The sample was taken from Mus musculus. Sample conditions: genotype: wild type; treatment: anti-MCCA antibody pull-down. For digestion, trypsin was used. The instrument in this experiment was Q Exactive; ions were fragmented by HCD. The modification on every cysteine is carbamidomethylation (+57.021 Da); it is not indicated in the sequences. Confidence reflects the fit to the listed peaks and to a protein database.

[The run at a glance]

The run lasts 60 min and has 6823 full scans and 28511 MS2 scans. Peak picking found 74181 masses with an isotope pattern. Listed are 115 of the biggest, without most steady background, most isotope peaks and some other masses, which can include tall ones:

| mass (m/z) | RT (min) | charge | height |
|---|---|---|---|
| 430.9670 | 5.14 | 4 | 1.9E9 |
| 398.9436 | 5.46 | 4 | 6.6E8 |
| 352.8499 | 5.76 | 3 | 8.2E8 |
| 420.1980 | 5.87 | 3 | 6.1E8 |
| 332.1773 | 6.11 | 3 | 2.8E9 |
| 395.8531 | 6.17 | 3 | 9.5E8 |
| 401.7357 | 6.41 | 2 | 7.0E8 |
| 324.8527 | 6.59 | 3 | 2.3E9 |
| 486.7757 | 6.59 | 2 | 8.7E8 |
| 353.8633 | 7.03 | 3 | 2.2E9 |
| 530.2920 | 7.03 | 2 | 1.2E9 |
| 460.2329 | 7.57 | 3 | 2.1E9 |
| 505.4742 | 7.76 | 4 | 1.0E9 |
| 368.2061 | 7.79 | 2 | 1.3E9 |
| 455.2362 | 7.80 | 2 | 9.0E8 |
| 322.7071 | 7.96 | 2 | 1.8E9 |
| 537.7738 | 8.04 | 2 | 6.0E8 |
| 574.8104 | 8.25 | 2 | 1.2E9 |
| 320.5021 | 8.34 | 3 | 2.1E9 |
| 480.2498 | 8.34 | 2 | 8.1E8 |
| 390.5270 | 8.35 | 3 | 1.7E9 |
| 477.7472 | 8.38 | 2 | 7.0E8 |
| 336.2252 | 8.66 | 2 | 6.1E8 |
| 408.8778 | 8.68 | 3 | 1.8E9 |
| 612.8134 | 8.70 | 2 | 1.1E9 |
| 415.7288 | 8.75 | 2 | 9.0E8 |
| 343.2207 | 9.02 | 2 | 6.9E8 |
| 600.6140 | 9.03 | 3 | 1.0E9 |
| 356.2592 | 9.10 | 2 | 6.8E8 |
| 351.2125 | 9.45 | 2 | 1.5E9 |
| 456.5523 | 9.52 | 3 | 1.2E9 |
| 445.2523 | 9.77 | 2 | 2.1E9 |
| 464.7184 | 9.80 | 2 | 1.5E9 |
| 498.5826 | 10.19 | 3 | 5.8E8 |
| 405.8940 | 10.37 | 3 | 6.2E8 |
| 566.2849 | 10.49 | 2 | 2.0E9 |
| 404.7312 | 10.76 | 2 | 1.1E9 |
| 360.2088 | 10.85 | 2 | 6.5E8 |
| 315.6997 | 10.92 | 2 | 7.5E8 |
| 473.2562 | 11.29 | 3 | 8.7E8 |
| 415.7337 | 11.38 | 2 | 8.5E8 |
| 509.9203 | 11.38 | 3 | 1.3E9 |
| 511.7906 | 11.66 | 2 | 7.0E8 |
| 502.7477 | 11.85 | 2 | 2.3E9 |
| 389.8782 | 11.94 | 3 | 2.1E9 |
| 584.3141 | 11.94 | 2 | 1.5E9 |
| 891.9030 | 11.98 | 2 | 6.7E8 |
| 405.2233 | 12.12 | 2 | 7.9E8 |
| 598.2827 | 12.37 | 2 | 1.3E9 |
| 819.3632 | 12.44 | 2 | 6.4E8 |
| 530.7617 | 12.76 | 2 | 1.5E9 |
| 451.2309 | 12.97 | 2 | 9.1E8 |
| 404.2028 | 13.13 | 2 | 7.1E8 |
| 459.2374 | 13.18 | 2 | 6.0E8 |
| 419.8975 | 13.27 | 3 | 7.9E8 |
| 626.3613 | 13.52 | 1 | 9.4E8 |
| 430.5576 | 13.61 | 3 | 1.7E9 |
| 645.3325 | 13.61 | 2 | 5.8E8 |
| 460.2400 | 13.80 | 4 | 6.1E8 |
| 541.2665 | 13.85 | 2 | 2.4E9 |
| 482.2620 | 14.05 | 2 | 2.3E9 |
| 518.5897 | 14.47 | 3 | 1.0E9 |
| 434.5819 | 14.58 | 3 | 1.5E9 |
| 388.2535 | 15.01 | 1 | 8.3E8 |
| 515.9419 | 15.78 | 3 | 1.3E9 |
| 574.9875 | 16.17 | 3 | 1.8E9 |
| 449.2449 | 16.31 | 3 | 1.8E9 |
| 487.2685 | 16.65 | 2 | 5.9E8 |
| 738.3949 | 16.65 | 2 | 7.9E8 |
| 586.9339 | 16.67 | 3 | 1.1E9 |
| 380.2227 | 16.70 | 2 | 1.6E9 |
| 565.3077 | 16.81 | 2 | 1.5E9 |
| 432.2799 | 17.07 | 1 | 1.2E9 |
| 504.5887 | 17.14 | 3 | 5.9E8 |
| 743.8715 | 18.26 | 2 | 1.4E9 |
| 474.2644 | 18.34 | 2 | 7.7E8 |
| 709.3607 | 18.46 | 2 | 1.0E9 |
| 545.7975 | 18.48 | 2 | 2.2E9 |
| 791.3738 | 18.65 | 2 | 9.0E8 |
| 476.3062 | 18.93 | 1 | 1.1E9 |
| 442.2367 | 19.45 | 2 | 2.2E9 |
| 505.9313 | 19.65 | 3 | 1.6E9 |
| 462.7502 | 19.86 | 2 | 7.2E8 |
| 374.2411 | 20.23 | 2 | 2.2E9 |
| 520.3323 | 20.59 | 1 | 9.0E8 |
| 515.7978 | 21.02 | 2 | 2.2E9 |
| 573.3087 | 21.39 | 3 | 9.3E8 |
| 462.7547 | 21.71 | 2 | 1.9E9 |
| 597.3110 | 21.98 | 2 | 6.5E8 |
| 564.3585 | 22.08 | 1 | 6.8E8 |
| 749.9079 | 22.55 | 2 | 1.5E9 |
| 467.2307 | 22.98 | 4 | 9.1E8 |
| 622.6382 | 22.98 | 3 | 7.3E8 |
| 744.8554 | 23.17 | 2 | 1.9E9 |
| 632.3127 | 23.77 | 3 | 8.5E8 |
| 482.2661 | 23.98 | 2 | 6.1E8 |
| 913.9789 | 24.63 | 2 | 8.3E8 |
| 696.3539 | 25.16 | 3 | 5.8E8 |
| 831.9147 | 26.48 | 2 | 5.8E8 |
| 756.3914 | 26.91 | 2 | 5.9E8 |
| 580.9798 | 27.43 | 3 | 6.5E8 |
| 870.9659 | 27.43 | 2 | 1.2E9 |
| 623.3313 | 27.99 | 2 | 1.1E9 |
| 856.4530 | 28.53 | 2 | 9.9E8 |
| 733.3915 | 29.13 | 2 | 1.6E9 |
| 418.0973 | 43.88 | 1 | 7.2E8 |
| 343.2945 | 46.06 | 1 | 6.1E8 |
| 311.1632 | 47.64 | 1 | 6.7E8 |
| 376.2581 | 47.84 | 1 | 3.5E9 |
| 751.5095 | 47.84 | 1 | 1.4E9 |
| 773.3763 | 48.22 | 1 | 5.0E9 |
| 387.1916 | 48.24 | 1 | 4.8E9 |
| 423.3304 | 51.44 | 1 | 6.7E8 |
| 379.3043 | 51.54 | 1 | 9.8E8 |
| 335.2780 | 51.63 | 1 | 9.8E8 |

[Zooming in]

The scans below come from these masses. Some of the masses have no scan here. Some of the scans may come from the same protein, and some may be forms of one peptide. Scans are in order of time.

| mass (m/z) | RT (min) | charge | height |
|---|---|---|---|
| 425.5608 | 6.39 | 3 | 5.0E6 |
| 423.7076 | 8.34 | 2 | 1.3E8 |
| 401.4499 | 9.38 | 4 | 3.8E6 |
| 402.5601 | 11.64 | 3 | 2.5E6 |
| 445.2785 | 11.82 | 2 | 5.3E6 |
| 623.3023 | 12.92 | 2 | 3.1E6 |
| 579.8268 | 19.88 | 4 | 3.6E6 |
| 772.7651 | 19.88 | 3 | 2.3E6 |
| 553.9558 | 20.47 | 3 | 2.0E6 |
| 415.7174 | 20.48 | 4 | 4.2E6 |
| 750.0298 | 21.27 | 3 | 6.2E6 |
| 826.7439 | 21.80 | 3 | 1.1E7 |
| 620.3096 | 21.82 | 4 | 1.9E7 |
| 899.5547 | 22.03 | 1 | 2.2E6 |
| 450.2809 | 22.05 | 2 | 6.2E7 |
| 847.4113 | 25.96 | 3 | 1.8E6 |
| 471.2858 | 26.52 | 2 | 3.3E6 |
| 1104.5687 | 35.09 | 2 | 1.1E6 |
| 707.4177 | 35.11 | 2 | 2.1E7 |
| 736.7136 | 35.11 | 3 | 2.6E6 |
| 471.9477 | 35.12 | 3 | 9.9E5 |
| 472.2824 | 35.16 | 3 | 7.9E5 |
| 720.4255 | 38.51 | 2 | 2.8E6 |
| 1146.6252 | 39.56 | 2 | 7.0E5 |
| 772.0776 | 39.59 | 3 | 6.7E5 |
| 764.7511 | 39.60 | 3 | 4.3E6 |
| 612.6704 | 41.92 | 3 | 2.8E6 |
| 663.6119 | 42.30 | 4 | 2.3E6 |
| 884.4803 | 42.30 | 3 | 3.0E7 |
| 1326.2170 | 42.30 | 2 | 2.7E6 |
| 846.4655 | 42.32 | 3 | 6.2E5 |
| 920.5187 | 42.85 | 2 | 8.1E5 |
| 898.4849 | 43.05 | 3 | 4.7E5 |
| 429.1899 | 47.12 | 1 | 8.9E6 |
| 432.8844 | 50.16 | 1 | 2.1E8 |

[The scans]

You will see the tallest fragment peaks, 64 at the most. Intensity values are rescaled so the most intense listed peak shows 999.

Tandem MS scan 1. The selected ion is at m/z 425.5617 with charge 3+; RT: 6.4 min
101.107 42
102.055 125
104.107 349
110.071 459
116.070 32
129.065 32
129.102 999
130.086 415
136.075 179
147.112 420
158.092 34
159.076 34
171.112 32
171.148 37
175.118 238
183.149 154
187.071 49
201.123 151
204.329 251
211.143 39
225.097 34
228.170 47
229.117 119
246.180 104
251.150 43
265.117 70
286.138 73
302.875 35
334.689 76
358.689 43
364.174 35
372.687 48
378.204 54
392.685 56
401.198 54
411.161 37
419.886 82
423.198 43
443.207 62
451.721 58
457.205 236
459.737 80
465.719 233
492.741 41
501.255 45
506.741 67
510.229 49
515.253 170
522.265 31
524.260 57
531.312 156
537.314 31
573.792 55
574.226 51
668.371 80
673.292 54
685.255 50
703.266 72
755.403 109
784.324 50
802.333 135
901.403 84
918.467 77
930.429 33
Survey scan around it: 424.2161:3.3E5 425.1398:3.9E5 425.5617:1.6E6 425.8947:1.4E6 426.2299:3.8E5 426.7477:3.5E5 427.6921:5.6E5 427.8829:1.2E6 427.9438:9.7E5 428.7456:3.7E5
Best candidate: KVEYSHGEVVK (99%)
Fragment matches:
147.11	y1
246.18	y2
531.31	y5
668.37	y6
334.69	y6(2+)
755.40	y7
378.20	y7(2+)
918.47	y8
459.74	y8(2+)
524.26	y9(2+)
573.79	y10(2+)
228.17	b2
372.69	b6(2+)
401.20	b7(2+)
930.43	b8
465.72	b8(2+)
515.25	b9(2+)
129.10	y1-18
130.09	y1-17
211.14	b2-17
364.17	b6-17(2+)
392.69	b7-17(2+)
457.21	b8-17(2+)
506.74	b9-17(2+)
101.11	a1
419.89	prec-17(3+)
159.08	internal-GE-28
187.07	internal-GE
201.12	internal-VE-28
225.10	internal-SH
229.12	internal-VE
286.14	internal-GEV
411.16	internal-SHGE
423.20	internal-HGEV
102.06	imm. E
110.07	imm. H
136.08	imm. Y

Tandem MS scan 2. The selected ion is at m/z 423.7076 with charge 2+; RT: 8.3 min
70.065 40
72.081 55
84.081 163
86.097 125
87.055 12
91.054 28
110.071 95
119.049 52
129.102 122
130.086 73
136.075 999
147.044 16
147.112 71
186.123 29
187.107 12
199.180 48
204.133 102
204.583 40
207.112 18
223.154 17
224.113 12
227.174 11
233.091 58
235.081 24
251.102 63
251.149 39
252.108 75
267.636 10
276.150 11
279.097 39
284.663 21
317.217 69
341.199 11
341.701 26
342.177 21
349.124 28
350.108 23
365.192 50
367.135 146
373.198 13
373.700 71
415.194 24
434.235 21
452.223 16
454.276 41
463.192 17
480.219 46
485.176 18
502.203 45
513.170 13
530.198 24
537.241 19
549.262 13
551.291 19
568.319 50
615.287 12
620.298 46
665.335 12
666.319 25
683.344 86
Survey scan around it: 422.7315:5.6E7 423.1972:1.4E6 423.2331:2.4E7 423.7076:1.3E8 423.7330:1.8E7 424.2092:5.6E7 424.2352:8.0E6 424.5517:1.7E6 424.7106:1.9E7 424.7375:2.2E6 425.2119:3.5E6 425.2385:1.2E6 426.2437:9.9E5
Best candidate: KM[+15.9949]ETHGK (90%)
Fragment matches:
147.11	y1
204.13	y2
341.20	y3
129.10	y1-18
130.09	y1-17
186.12	y2-18
187.11	y2-17
415.19	prec-17(2+)
84.08	imm. K-17
110.07	imm. H

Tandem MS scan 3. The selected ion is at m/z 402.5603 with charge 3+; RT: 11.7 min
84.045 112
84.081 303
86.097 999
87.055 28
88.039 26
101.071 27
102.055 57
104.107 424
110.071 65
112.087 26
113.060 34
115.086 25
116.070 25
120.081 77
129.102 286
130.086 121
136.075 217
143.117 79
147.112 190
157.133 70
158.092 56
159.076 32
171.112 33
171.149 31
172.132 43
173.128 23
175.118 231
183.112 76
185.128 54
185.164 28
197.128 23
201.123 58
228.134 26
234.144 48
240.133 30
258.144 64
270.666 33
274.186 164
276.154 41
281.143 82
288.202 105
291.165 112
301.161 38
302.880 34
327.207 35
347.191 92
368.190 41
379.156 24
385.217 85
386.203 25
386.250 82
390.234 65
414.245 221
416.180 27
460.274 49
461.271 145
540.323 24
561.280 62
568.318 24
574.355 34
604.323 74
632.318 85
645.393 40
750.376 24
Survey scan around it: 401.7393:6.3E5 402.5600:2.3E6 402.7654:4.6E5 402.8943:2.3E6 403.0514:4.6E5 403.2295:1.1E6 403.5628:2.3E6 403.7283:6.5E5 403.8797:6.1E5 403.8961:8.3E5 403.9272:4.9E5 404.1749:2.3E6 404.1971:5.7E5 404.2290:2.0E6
Best candidate: RGSIM[+15.9949]ALAVGSK (99%)
Fragment matches:
147.11	y1
234.14	y2
291.17	y3
390.23	y4
461.27	y5
574.36	y6
645.39	y7
301.16	b3
414.25	b4
561.28	b5
281.14	b5(2+)
632.32	b6
129.10	y1-18
130.09	y1-17
568.32	b6-64
386.25	a4
604.32	a6
228.13	internal-AVG
240.13	internal-GSI-18
258.14	internal-GSI
84.08	imm. K-17
86.10	imm. L/I
112.09	imm. R-17

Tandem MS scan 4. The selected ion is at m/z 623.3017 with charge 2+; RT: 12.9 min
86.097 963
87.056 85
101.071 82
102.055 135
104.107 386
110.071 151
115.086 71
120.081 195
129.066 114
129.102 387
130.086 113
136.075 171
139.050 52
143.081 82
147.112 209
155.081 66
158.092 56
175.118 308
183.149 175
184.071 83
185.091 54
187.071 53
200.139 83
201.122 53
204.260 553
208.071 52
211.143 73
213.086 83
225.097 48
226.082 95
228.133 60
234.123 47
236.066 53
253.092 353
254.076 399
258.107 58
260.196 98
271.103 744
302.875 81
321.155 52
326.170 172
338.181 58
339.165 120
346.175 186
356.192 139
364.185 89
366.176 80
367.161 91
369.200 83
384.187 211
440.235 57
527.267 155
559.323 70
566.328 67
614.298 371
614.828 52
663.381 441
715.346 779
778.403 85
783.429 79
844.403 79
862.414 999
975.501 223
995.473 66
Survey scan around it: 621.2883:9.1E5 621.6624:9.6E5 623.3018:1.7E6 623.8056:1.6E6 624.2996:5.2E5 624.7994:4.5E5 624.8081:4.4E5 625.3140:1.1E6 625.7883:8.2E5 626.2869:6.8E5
Best candidate: [+42.0106]-NNLFTSSAGHR (50%)
Fragment matches:
175.12	y1
369.20	y3
440.24	y4
527.27	y5
614.30	y6
715.35	y7
862.41	y8
975.50	y9
271.10	b2
384.19	b3
158.09	y1-17
844.40	y8-18
253.09	b2-18
254.08	b2-17
366.18	b3-18
367.16	b3-17
129.07	a1
356.19	a3
200.14	internal-NL-28
228.13	internal-NL
86.10	imm. L/I
87.06	imm. N
110.07	imm. H
120.08	imm. F

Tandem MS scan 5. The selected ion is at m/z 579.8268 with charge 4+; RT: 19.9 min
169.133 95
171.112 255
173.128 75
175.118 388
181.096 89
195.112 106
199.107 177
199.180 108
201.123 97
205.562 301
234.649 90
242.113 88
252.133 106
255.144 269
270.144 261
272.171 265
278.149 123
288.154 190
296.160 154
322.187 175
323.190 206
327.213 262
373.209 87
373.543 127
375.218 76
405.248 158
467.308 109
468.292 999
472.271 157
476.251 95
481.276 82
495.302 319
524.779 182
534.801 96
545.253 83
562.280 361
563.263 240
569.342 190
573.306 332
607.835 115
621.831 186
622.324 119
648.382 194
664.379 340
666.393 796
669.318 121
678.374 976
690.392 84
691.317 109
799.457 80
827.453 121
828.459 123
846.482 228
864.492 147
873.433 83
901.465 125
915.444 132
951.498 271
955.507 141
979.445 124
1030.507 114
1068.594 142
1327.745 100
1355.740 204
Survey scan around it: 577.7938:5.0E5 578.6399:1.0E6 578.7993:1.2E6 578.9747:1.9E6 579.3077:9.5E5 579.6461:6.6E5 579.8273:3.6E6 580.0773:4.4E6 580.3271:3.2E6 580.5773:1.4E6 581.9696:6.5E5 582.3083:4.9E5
Best candidate: SSILQHERPPPLPPTPTPVPR (99%)
Fragment matches:
175.12	y1
272.17	y2
468.29	y4
234.65	y4(2+)
569.34	y5
666.39	y6
864.49	y8
481.28	y9(2+)
288.15	b3
951.50	b8
476.25	b8(2+)
524.78	b9(2+)
573.31	b10(2+)
621.83	b11(2+)
1355.74	b12
678.37	b12(2+)
255.14	y2-17
648.38	y6-18
375.22	y7-18(2+)
846.48	y8-18
472.27	y9-18(2+)
270.14	b3-18
1327.75	a12
171.11	internal-PT-28
173.13	internal-SI-28
181.10	internal-PT-18
195.11	internal-PP
199.11	internal-PT
201.12	internal-SI
278.15	internal-PPT-18
296.16	internal-PPT
405.25	internal-PPPL

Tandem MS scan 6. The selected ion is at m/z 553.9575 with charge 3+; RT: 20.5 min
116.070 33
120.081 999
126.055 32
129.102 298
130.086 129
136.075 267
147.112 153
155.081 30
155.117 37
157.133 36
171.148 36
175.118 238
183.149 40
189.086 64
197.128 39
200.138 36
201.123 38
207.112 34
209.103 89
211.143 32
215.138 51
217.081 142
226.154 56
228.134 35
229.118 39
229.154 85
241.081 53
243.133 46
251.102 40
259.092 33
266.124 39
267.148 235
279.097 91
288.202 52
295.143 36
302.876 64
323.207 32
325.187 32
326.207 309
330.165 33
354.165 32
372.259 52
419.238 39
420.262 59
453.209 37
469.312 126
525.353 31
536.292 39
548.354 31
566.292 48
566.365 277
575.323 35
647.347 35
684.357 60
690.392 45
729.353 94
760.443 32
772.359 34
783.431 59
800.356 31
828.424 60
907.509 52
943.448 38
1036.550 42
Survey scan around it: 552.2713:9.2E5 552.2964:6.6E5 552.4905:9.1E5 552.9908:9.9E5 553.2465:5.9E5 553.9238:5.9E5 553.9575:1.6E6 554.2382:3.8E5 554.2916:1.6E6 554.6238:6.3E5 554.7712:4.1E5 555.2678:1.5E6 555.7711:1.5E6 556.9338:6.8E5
Best candidate: FFSELEFGHPPPKK (99%)
Fragment matches:
147.11	y1
372.26	y3
469.31	y4
566.37	y5
760.44	y7
907.51	y8
1036.55	y9
575.32	y10(2+)
295.14	b2
129.10	y1-18
130.09	y1-17
267.15	a2
323.21	internal-PPK
330.17	internal-SEL
420.26	internal-PPPK
120.08	imm. F

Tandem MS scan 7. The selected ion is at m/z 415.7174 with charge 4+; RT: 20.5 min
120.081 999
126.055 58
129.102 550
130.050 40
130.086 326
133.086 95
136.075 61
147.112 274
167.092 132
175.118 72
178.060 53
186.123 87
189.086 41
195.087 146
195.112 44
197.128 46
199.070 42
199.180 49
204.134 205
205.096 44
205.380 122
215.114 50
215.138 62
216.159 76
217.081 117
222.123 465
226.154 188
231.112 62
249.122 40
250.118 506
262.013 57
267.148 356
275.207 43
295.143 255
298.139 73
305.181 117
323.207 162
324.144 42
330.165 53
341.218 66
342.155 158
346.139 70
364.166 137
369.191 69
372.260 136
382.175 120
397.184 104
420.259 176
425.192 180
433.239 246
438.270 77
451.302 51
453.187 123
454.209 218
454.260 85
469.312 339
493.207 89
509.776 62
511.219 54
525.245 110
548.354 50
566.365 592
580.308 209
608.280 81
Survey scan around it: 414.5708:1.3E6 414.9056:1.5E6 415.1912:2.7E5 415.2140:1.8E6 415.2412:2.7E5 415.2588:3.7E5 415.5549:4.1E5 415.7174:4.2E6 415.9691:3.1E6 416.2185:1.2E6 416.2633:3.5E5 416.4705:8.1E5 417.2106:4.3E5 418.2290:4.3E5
The same neutral mass as scan 6, in a different charge state and at about the same time. The peaks in common include that scan's b2, y1, y3, y4 and y5.
Best candidate: FFSELEFGHPPPKK (99%)
Fragment matches:
147.11	y1
275.21	y2
372.26	y3
469.31	y4
566.37	y5
454.26	y8(2+)
295.14	b2
382.18	b3
511.22	b4
129.10	y1-18
130.09	y1-17
451.30	y4-18
509.78	y9-18(2+)
364.17	b3-18
493.21	b4-18
267.15	a2
323.21	internal-PPK
330.17	internal-SEL
342.16	internal-FGH
420.26	internal-PPPK
120.08	imm. F

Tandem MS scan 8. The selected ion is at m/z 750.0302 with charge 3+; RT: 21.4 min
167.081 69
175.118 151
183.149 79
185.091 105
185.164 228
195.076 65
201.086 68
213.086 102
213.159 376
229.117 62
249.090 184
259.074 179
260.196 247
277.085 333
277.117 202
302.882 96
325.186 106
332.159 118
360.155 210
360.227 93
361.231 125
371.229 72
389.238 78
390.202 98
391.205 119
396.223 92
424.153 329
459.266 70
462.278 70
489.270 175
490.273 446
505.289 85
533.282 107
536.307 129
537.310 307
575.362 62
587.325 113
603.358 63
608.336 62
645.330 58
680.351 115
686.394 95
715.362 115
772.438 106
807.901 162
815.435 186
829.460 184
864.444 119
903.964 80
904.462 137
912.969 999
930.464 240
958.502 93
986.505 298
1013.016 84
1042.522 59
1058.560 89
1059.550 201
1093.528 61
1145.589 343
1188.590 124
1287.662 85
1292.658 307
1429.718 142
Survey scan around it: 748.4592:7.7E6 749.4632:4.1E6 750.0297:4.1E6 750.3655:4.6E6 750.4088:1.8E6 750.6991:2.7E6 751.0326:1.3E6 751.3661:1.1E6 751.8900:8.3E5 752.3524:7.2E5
Best candidate: M[+15.9949]EFPLNAHFSKDEVQNAVR (99%)
Fragment matches:
175.12	y1
459.27	y4
587.33	y5
686.39	y6
815.44	y7
930.46	y8
1058.56	y9
1145.59	y10
1292.66	y11
1429.72	y12
715.36	y12(2+)
807.90	y14(2+)
864.44	y15(2+)
912.97	y16(2+)
986.51	y17(2+)
277.09	b2
424.15	b3
903.96	y16-18(2+)
904.46	y16-17(2+)
213.09	b2-64
259.07	b2-18
360.16	b3-64
249.09	a2
229.12	internal-EV
277.12	internal-EF
325.19	internal-PLN
396.22	internal-PLNA
533.28	internal-PLNAH
680.35	internal-PLNAHF

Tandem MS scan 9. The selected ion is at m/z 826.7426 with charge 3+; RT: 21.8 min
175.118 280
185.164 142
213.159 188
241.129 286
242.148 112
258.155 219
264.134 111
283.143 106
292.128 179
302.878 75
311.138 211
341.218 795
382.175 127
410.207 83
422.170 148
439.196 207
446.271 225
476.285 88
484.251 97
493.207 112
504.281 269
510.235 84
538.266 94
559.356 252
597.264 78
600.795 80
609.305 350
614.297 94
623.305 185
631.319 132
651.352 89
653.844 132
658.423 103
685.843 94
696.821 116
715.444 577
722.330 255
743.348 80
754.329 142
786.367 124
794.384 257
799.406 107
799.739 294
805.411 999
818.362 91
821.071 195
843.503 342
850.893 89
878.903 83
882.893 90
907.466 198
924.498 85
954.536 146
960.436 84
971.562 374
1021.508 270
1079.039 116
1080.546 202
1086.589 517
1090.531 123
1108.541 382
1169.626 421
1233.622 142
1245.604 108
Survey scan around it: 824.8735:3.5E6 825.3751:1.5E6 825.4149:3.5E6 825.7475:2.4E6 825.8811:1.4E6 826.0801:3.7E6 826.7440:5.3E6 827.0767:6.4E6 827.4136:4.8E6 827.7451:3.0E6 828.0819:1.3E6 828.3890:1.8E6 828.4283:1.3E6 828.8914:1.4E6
Best candidate: TRPEFYLNSHM[+15.9949]DQQGVISAIR (99%)
Fragment matches:
175.12	y1
446.27	y4
559.36	y5
658.42	y6
715.44	y7
843.50	y8
971.56	y9
1086.59	y10
1233.62	y11
685.84	y12(2+)
258.16	b2
484.25	b4
631.32	b5
794.38	b6
907.47	b7
1021.51	b8
1108.54	b9
1245.60	b10
623.31	b10(2+)
696.82	b11(2+)
754.33	b12(2+)
818.36	b13(2+)
960.44	b16(2+)
954.54	y9-17
1169.63	y11-64
653.84	y12-64(2+)
241.13	b2-17
614.30	b5-17
1090.53	b9-18
1080.55	a9
805.41	prec-64(3+)
821.07	prec-17(3+)
185.16	internal-VI-28
213.16	internal-VI
283.14	internal-FY-28
311.14	internal-FY
538.27	internal-FYLN

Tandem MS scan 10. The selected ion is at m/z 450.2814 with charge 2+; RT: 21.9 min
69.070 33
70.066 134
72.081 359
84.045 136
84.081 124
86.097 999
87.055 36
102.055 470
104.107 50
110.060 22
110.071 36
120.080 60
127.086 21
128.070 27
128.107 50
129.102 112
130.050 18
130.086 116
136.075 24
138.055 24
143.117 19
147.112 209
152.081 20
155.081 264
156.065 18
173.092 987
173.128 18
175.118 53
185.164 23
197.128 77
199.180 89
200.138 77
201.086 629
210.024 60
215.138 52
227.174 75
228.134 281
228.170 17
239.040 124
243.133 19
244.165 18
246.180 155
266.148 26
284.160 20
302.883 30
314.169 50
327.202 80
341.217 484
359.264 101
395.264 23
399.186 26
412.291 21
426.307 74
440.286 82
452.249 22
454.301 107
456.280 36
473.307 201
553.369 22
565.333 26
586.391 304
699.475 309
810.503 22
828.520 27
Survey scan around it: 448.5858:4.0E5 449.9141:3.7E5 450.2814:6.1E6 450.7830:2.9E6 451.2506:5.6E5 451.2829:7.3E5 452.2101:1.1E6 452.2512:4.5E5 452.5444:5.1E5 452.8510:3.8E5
Best candidate: AEILNLVK (99%)
Fragment matches:
147.11	y1
246.18	y2
359.26	y3
473.31	y4
586.39	y5
699.48	y6
828.52	y7
201.09	b2
314.17	b3
129.10	y1-18
130.09	y1-17
228.17	y2-18
456.28	y4-17
810.50	y7-18
173.09	a2
199.18	internal-IL-28
200.14	internal-LN-28
215.14	internal-EI-28
227.17	internal-IL
228.13	internal-LN
243.13	internal-EI
327.20	internal-NLV
341.22	internal-ILN
440.29	internal-LNLV
454.30	internal-ILNL
72.08	imm. V
84.05	imm. E-18
84.08	imm. K-17
86.10	imm. L/I
87.06	imm. N
102.06	imm. E

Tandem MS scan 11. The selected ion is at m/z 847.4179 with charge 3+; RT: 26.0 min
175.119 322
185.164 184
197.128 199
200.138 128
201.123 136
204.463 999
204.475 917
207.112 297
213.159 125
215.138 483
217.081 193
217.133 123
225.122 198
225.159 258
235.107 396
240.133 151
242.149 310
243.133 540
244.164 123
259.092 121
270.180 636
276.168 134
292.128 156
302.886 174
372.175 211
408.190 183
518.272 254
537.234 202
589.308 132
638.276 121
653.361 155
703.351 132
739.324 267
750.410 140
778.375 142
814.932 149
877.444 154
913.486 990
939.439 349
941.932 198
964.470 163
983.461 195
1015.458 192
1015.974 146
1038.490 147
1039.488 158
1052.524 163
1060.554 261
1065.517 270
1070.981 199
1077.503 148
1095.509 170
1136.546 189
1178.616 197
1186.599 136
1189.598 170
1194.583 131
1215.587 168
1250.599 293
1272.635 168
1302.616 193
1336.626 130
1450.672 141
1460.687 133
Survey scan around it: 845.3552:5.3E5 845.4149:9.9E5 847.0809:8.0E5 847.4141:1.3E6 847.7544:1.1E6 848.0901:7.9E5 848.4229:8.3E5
Best candidate: VAVIQFSEDSKM[+15.9949]EFPLNAHFSK (90%)
Fragment matches:
518.27	y4
589.31	y5
703.35	y6
913.49	y8
1060.55	y9
1189.60	y10
1336.63	y11
941.93	y16(2+)
1015.46	y17(2+)
270.18	b3
1272.64	y11-64
983.46	y17-64(2+)
1070.98	y18-17(2+)
1186.60	b11-18

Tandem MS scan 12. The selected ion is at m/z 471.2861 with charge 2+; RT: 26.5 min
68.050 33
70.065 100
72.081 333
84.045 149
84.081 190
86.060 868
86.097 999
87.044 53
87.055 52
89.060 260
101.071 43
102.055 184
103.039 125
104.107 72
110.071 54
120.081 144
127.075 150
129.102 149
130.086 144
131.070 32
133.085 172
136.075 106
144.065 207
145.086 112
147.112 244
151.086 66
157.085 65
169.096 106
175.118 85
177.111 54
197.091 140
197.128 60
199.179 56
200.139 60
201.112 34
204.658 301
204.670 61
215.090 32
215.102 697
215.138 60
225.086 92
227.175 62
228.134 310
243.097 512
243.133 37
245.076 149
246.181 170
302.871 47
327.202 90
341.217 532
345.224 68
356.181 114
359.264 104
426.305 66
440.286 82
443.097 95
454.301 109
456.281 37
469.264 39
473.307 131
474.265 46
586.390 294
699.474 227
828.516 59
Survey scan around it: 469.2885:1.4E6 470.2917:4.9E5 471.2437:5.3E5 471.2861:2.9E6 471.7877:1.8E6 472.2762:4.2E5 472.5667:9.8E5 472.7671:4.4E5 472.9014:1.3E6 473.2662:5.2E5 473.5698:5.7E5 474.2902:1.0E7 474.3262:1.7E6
Against scan 10, this peptide measures about 42.01 Da heavier. Shared peaks include that scan's y1, y2, y3, y4, y5, y6 and y7. Moved by the same mass: scan 10's b2 to 243.10, b3 to 356.18.
Best candidate: [+42.0106]-AEILNLVK (85%)
Fragment matches:
147.11	y1
246.18	y2
359.26	y3
473.31	y4
586.39	y5
699.47	y6
828.52	y7
243.10	b2
356.18	b3
469.26	b4
129.10	y1-18
130.09	y1-17
456.28	y4-17
225.09	b2-18
86.06	a1
215.10	a2
199.18	internal-IL-28
200.14	internal-LN-28
215.14	internal-EI-28
227.18	internal-IL
228.13	internal-LN
243.13	internal-EI
327.20	internal-NLV
341.22	internal-ILN
440.29	internal-LNLV
454.30	internal-ILNL
72.08	imm. V
84.05	imm. E-18
84.08	imm. K-17
86.10	imm. L/I
87.06	imm. N
102.06	imm. E

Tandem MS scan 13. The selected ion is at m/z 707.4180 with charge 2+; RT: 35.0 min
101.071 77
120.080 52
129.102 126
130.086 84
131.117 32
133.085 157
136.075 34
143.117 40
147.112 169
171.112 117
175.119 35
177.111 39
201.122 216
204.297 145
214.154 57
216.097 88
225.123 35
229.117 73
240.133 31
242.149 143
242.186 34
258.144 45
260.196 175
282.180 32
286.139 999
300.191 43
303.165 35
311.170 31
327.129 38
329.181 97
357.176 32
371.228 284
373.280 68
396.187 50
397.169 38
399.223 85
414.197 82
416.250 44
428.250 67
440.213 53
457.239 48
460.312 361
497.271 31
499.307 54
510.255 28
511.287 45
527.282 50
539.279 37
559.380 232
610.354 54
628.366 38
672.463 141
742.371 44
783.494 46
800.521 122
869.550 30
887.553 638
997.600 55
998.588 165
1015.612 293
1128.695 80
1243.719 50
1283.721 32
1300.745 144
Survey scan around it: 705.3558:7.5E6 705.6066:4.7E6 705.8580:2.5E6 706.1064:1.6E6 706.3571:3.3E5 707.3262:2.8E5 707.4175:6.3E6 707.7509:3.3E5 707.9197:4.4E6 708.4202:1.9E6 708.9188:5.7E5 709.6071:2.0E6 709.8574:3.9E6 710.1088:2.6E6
Best candidate: IGDLQSQIVSLLK (99%)
Fragment matches:
147.11	y1
260.20	y2
373.28	y3
460.31	y4
559.38	y5
672.46	y6
800.52	y7
887.55	y8
1015.61	y9
1128.70	y10
1243.72	y11
1300.75	y12
171.11	b2
286.14	b3
399.22	b4
527.28	b5
742.37	b7
129.10	y1-18
130.09	y1-17
242.19	y2-18
783.49	y7-17
869.55	y8-18
997.60	y9-18
998.59	y9-17
499.31	y9-18(2+)
1283.72	y12-17
510.26	b5-17
143.12	a2
258.14	a3
371.23	a4
201.12	internal-SL
214.15	internal-LQ-28
216.10	internal-QS
229.12	internal-DL
242.15	internal-LQ
282.18	internal-IVS-18
300.19	internal-IVS
311.17	internal-LQS-18
329.18	internal-LQS
357.18	internal-DLQ
414.20	internal-GDLQ
428.25	internal-SQIV
457.24	internal-LQSQ
101.07	imm. Q

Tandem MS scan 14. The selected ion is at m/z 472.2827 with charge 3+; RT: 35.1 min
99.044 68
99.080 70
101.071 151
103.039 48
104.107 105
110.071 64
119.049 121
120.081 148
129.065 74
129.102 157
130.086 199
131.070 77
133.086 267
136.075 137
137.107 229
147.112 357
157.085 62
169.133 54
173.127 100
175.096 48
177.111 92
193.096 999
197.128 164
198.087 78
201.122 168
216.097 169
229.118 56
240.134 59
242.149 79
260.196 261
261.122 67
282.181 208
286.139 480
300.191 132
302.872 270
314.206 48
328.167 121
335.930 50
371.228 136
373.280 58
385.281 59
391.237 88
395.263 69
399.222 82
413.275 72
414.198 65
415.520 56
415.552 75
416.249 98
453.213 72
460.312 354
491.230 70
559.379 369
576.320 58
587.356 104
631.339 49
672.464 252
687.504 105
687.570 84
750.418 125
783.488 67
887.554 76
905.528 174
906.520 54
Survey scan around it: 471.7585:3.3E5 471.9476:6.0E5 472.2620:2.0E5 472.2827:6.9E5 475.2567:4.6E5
Best candidate: IGDLQSQIVSLLK with an M+1 precursor (99%)
Fragment matches:
147.11	y1
260.20	y2
373.28	y3
460.31	y4
559.38	y5
672.46	y6
887.55	y8
286.14	b3
399.22	b4
129.10	y1-18
130.09	y1-17
783.49	y7-17
371.23	a4
282.18	internal-IVS-18
300.19	internal-IVS
314.21	internal-SLL
413.28	internal-IVSL
414.20	internal-GDLQ
101.07	imm. Q

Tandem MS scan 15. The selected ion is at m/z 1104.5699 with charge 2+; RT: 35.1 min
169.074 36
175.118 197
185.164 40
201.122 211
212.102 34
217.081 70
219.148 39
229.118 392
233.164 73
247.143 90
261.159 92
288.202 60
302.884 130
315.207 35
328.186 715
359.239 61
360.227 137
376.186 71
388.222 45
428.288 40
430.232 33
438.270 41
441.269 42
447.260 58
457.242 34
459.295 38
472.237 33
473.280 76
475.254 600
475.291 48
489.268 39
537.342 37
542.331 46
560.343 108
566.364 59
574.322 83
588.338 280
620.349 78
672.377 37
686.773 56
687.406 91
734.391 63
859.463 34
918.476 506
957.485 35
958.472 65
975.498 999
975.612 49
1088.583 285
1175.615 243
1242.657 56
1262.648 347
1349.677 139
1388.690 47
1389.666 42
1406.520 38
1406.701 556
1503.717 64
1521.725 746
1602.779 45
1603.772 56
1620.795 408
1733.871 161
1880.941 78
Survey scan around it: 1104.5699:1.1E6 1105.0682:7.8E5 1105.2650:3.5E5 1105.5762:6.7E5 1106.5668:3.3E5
Best candidate: DIVFLVDGSSSLGPSNFNAIR (99%)
Fragment matches:
175.12	y1
288.20	y2
359.24	y3
473.28	y4
620.35	y5
734.39	y6
918.48	y8
975.50	y9
1088.58	y10
1175.62	y11
1262.65	y12
1349.68	y13
1406.70	y14
1521.73	y15
1620.80	y16
1733.87	y17
1880.94	y18
229.12	b2
328.19	b3
475.25	b4
588.34	b5
687.41	b6
957.49	y9-18
958.47	y9-17
1388.69	y14-18
1389.67	y14-17
1503.72	y15-18
1602.78	y16-18
1603.77	y16-17
457.24	b4-18
201.12	a2
447.26	a4
560.34	a5
219.15	internal-VF-28
233.16	internal-FL-28
247.14	internal-VF
261.16	internal-FL
360.23	internal-IVF
459.30	internal-VFLV

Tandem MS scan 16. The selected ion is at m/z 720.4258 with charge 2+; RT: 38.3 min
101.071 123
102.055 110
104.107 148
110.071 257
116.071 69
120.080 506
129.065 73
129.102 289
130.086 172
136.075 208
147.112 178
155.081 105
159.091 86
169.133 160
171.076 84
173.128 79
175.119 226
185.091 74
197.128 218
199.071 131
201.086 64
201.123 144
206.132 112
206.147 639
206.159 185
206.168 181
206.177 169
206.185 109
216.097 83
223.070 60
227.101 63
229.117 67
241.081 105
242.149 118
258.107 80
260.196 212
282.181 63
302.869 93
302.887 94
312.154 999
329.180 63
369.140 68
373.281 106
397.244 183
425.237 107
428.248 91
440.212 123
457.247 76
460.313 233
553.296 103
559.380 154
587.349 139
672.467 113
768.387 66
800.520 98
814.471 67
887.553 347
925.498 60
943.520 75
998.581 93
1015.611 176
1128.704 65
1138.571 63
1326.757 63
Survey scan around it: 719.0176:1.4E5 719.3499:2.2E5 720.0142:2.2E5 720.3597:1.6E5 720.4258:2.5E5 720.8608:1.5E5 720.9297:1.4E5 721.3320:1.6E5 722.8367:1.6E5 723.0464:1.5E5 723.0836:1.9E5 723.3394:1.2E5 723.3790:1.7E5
Against scan 13, this peptide measures about 26.02 Da heavier. Shared peaks include scan 13's y3, y4, y5, y6, y7, y8, y9 and y10. Moved by the same mass: scan 13's b2 to 197.13, b3 to 312.15, b4 to 425.24, b5 to 553.30, b7 to 768.39.
Best candidate: [+26.0157]-IGDLQSQIVSLLK (80%)
Fragment matches:
147.11	y1
260.20	y2
373.28	y3
460.31	y4
559.38	y5
672.47	y6
800.52	y7
887.55	y8
1015.61	y9
1128.70	y10
197.13	b2
312.15	b3
425.24	b4
553.30	b5
768.39	b7
129.10	y1-18
130.09	y1-17
998.58	y9-17
169.13	a2
397.24	a4
329.18	internal-LQS
428.25	internal-SQIV
101.07	imm. Q

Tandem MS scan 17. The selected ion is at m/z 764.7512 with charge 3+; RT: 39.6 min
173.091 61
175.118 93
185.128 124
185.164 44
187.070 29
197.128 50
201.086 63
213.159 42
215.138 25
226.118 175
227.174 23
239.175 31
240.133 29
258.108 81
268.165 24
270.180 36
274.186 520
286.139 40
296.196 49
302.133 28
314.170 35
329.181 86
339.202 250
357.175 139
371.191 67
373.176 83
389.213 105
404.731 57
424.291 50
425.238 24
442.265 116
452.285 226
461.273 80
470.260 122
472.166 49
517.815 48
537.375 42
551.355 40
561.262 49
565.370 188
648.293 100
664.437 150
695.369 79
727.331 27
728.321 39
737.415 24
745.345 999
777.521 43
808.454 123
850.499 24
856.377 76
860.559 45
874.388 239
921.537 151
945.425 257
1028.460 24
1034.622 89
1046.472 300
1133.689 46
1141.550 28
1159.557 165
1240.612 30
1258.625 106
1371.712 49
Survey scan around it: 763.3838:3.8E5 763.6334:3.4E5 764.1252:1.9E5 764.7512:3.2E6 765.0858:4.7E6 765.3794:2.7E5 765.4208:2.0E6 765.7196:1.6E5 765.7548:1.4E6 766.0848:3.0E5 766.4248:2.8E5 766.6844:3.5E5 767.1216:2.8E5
Best candidate: IAEGVPQLLIVLTAEPSGDDVR (99%)
Fragment matches:
175.12	y1
274.19	y2
389.21	y3
561.26	y5
648.29	y6
745.35	y7
373.18	y7(2+)
874.39	y8
945.43	y9
1046.47	y10
1159.56	y11
1258.63	y12
1371.71	y13
185.13	b2
314.17	b3
371.19	b4
470.26	b5
695.37	b7
808.45	b8
921.54	b9
1034.62	b10
1133.69	b11
727.33	y7-18
728.32	y7-17
856.38	y8-18
1028.46	y10-18
1141.55	y11-18
1240.61	y12-18
442.27	a5
173.09	internal-TA
185.16	internal-IV-28
187.07	internal-EG
197.13	internal-VP
201.09	internal-AE
213.16	internal-IV
215.14	internal-LT
226.12	internal-PQ
227.17	internal-LL
258.11	internal-AEG
286.14	internal-EGV
302.13	internal-TAE
339.20	internal-PQL
357.18	internal-AEGV
452.29	internal-PQLL
472.17	internal-PSGDD
565.37	internal-PQLLI
664.44	internal-PQLLIV

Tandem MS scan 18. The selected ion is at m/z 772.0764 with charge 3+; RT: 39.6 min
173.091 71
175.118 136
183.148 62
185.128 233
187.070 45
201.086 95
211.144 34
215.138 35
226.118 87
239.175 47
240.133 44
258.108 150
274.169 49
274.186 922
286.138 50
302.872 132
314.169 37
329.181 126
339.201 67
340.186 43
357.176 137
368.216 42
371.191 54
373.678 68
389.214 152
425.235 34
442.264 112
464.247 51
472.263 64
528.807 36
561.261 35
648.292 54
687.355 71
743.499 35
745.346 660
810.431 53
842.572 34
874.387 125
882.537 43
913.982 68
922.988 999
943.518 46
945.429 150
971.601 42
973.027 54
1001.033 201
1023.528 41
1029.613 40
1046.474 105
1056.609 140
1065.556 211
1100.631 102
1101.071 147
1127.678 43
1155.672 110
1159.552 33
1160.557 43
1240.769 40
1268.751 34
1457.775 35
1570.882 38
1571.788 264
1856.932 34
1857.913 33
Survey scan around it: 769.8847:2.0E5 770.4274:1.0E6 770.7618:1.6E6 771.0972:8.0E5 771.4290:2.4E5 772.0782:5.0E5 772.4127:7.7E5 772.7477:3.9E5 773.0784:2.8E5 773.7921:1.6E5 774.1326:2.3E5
Best candidate: not identified

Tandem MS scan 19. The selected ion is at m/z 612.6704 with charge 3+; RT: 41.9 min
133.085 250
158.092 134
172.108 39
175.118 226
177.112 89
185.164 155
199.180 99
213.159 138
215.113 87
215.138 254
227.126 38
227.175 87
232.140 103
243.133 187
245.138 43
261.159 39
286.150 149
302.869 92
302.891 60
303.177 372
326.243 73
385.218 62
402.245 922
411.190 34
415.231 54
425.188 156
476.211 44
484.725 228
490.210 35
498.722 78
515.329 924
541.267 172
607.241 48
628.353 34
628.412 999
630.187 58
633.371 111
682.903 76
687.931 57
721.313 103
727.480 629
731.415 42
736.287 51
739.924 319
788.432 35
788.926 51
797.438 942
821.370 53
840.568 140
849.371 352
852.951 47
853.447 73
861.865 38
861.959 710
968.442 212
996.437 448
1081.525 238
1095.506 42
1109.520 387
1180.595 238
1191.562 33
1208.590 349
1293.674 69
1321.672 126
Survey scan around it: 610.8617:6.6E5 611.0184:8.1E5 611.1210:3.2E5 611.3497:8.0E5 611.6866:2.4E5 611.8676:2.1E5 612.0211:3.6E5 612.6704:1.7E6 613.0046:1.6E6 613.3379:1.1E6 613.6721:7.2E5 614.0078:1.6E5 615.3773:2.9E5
Best candidate: unassigned

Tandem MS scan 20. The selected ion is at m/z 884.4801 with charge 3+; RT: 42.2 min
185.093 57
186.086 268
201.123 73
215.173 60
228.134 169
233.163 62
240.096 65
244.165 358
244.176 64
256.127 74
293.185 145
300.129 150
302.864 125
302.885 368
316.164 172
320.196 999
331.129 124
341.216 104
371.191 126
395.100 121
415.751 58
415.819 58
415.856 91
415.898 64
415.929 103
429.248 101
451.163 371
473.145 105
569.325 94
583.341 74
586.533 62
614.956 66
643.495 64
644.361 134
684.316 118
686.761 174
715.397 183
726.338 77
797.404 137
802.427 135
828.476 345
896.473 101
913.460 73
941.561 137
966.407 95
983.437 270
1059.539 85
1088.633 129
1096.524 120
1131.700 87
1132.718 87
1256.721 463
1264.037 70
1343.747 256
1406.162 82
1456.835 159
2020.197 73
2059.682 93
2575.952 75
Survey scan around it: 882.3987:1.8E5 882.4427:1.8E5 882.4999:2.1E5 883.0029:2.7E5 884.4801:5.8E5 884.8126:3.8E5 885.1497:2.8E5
Best candidate: NANPSELEQIVLSPAFILAAESLPK (99%)
Fragment matches:
244.17	y2
644.36	y6
715.40	y7
828.48	y8
941.56	y9
1088.63	y10
1256.72	y12
1343.75	y13
1456.84	y14
186.09	b2
300.13	b3
726.34	b7
983.44	b9
1096.52	b10
966.41	b9-17
256.13	internal-SPA
316.16	internal-PAF
341.22	internal-QIV
371.19	internal-LEQ
429.25	internal-PAFI
684.32	internal-PSELEQ

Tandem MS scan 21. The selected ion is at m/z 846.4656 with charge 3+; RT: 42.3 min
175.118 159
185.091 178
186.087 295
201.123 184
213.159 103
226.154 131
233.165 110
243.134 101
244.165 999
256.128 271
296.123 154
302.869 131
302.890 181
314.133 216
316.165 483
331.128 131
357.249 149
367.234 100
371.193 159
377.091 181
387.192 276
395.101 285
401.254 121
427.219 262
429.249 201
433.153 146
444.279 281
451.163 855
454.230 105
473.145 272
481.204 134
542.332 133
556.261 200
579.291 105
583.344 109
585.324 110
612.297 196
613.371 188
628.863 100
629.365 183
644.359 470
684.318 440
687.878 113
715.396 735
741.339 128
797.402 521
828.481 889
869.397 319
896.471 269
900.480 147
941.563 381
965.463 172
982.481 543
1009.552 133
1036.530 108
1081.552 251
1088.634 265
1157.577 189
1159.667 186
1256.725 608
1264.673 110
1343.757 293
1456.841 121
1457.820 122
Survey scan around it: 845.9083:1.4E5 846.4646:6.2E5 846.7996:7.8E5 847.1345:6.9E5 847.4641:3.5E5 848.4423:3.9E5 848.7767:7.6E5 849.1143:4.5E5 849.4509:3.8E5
Against scan 20, the neutral mass is about 114.04 Da lighter. The two peak together, so the shorter may have broken off the longer in the ion source. The peaks in common include that scan's y6, y7, y8, y9, y10, y12, y13 and y14. Shifted by that mass: scan 20's b3 to 186.09 (b2 here), b7 to 612.30 (b6 here), b9 to 869.40 (b8 here), b10 to 982.48 (b9 here).
Best candidate: ANPSELEQIVLSPAFILAAESLPK (99%)
Fragment matches:
244.17	y2
357.25	y3
444.28	y4
644.36	y6
715.40	y7
828.48	y8
941.56	y9
1088.63	y10
1159.67	y11
1256.73	y12
628.86	y12(2+)
1343.76	y13
1456.84	y14
186.09	b2
612.30	b6
741.34	b7
869.40	b8
982.48	b9
1081.55	b10
226.15	y2-18
481.20	b5-18
965.46	b9-17
185.09	internal-PS
201.12	internal-LS
213.16	internal-IV
243.13	internal-EL
256.13	internal-SPA
296.12	internal-PSE-18
314.13	internal-PSE
316.17	internal-PAF
371.19	internal-LEQ
427.22	internal-PSEL
429.25	internal-PAFI
542.33	internal-PAFIL
556.26	internal-PSELE
613.37	internal-PAFILA
684.32	internal-PSELEQ

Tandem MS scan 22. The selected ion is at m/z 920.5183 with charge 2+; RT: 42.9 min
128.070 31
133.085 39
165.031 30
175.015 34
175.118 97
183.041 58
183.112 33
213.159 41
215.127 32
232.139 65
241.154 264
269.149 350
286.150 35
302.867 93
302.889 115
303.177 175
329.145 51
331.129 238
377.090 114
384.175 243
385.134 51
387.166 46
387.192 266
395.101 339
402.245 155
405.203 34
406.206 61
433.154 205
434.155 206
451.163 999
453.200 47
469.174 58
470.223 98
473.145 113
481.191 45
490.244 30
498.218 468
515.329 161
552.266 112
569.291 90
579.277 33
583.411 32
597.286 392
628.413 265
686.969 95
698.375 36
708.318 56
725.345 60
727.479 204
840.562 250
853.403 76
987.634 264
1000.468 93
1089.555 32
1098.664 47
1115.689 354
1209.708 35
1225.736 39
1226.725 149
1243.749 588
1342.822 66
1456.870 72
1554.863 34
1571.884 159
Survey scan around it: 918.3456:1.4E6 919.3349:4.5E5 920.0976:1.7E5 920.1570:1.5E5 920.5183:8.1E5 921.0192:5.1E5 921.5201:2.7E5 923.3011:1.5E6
Best candidate: [+26.0157]-IEDNVQQFLVLLVAGR (80%)
Fragment matches:
175.12	y1
232.14	y2
303.18	y3
402.25	y4
515.33	y5
628.41	y6
727.48	y7
840.56	y8
987.63	y9
1115.69	y10
1243.75	y11
1342.82	y12
1456.87	y13
1571.88	y14
269.15	b2
384.18	b3
498.22	b4
597.29	b5
725.35	b6
853.40	b7
1000.47	b8
286.15	y3-17
1098.66	y10-17
1226.73	y11-17
1554.86	y14-17
481.19	b4-17
579.28	b5-18
708.32	b6-17
241.15	a2
470.22	a4
569.29	a5
213.16	internal-LV
329.15	internal-DNV

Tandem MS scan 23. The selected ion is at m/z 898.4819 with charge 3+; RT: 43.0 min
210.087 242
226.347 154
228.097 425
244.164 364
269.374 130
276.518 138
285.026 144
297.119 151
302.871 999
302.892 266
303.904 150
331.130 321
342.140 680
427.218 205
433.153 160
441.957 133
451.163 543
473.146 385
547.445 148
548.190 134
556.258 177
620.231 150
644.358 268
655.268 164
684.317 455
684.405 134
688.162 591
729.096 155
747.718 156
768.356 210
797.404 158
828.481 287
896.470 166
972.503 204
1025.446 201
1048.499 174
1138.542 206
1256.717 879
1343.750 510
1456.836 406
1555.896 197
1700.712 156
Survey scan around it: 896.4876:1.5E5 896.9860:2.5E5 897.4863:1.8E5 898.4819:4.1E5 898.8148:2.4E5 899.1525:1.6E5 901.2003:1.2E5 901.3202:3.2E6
Compared with scan 20, this peptide measures about 42.01 Da heavier. Shared peaks include that scan's y2, y6, y8, y12, y13 and y14. Shifted by that mass: that scan's b2 to 228.10, b3 to 342.14, b7 to 768.36, b9 to 1025.45, b10 to 1138.54.
Best candidate: [+42.0106]-NANPSELEQIVLSPAFILAAESLPK (85%)
Fragment matches:
244.16	y2
644.36	y6
828.48	y8
1256.72	y12
1343.75	y13
1456.84	y14
1555.90	y15
228.10	b2
342.14	b3
655.27	b6
768.36	b7
1025.45	b9
1138.54	b10
210.09	b2-18
427.22	internal-PSEL
556.26	internal-PSELE
684.32	internal-PSELEQ

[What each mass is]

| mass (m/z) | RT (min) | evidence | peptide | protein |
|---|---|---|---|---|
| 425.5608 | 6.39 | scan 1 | KVEYSHGEVVK | Cfh |
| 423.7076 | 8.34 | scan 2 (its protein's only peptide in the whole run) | KM[+15.9949]ETHGK | Odf2l (rests on one peptide) |
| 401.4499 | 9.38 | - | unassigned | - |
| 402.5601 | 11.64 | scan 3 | RGSIM[+15.9949]ALAVGSK | Col6a3 |
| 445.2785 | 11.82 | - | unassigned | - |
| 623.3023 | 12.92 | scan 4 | [+42.0106]-NNLFTSSAGHR (uncertain) | Col6a3, if the peptide is right |
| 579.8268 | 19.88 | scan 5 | SSILQHERPPPLPPTPTPVPR | Sorbs2 (or a close relative) |
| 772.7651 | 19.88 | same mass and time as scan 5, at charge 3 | SSILQHERPPPLPPTPTPVPR | Sorbs2 (or a close relative) |
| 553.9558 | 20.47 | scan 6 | FFSELEFGHPPPKK | Sorbs2 (or a close relative) |
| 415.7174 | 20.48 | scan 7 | FFSELEFGHPPPKK | Sorbs2 (or a close relative) |
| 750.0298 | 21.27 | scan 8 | M[+15.9949]EFPLNAHFSKDEVQNAVR | Col6a3 |
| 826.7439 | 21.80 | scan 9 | TRPEFYLNSHM[+15.9949]DQQGVISAIR | Col6a3 |
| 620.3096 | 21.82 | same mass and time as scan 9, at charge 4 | TRPEFYLNSHM[+15.9949]DQQGVISAIR | Col6a3 |
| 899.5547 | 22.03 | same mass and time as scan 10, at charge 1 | AEILNLVK | Col6a3 |
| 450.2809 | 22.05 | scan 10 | AEILNLVK | Col6a3 |
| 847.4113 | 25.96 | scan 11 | VAVIQFSEDSKM[+15.9949]EFPLNAHFSK | Col6a3 |
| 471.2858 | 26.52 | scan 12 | [+42.0106]-AEILNLVK | Col6a3 |
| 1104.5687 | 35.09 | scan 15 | DIVFLVDGSSSLGPSNFNAIR | Col6a3 |
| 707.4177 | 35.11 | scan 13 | IGDLQSQIVSLLK | Col6a3 |
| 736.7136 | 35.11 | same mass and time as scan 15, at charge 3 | DIVFLVDGSSSLGPSNFNAIR | Col6a3 |
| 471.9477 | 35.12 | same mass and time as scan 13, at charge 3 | IGDLQSQIVSLLK | Col6a3 |
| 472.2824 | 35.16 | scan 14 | IGDLQSQIVSLLK with an M+1 precursor | Col6a3 |
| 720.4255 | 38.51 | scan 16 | [+26.0157]-IGDLQSQIVSLLK (uncertain) | Col6a3, if the peptide is right |
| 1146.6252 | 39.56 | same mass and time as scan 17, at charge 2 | IAEGVPQLLIVLTAEPSGDDVR | Col6a3 |
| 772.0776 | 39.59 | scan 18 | unassigned | - |
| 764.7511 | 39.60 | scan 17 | IAEGVPQLLIVLTAEPSGDDVR | Col6a3 |
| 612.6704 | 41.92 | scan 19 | unassigned | - |
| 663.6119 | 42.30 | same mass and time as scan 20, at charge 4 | NANPSELEQIVLSPAFILAAESLPK | Col6a3 |
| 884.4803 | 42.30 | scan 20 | NANPSELEQIVLSPAFILAAESLPK | Col6a3 |
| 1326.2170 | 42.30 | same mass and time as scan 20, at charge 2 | NANPSELEQIVLSPAFILAAESLPK | Col6a3 |
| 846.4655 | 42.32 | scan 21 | ANPSELEQIVLSPAFILAAESLPK | Col6a3 |
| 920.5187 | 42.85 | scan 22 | [+26.0157]-IEDNVQQFLVLLVAGR (uncertain) | Col6a3, if the peptide is right |
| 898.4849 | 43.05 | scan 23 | [+42.0106]-NANPSELEQIVLSPAFILAAESLPK | Col6a3 |
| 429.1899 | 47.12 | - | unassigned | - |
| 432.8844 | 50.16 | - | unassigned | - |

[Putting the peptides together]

- Scans 3, 8, 9, 10, 11, 12, 13, 14, 15, 17, 20, 21 and 23: 10 peptides of Collagen alpha-3(VI) chain (Col6a3, E9PWQ3). These scans cover residues 444-464, 573-584, 896-903, 976-1013, 1073-1093, 1125-1146 and 1268-1297 of its 3284 residues. Scans 4, 16 and 22 may belong here too.
- Scans 5, 6 and 7: 2 peptides of Isoform 2 of Sorbin and SH3 domain-containing protein 2 (Sorbs2, Q3UTJ2-2). These scans cover residues 315-335 and 395-408 of its 1295 residues. Each could also come from a close relative.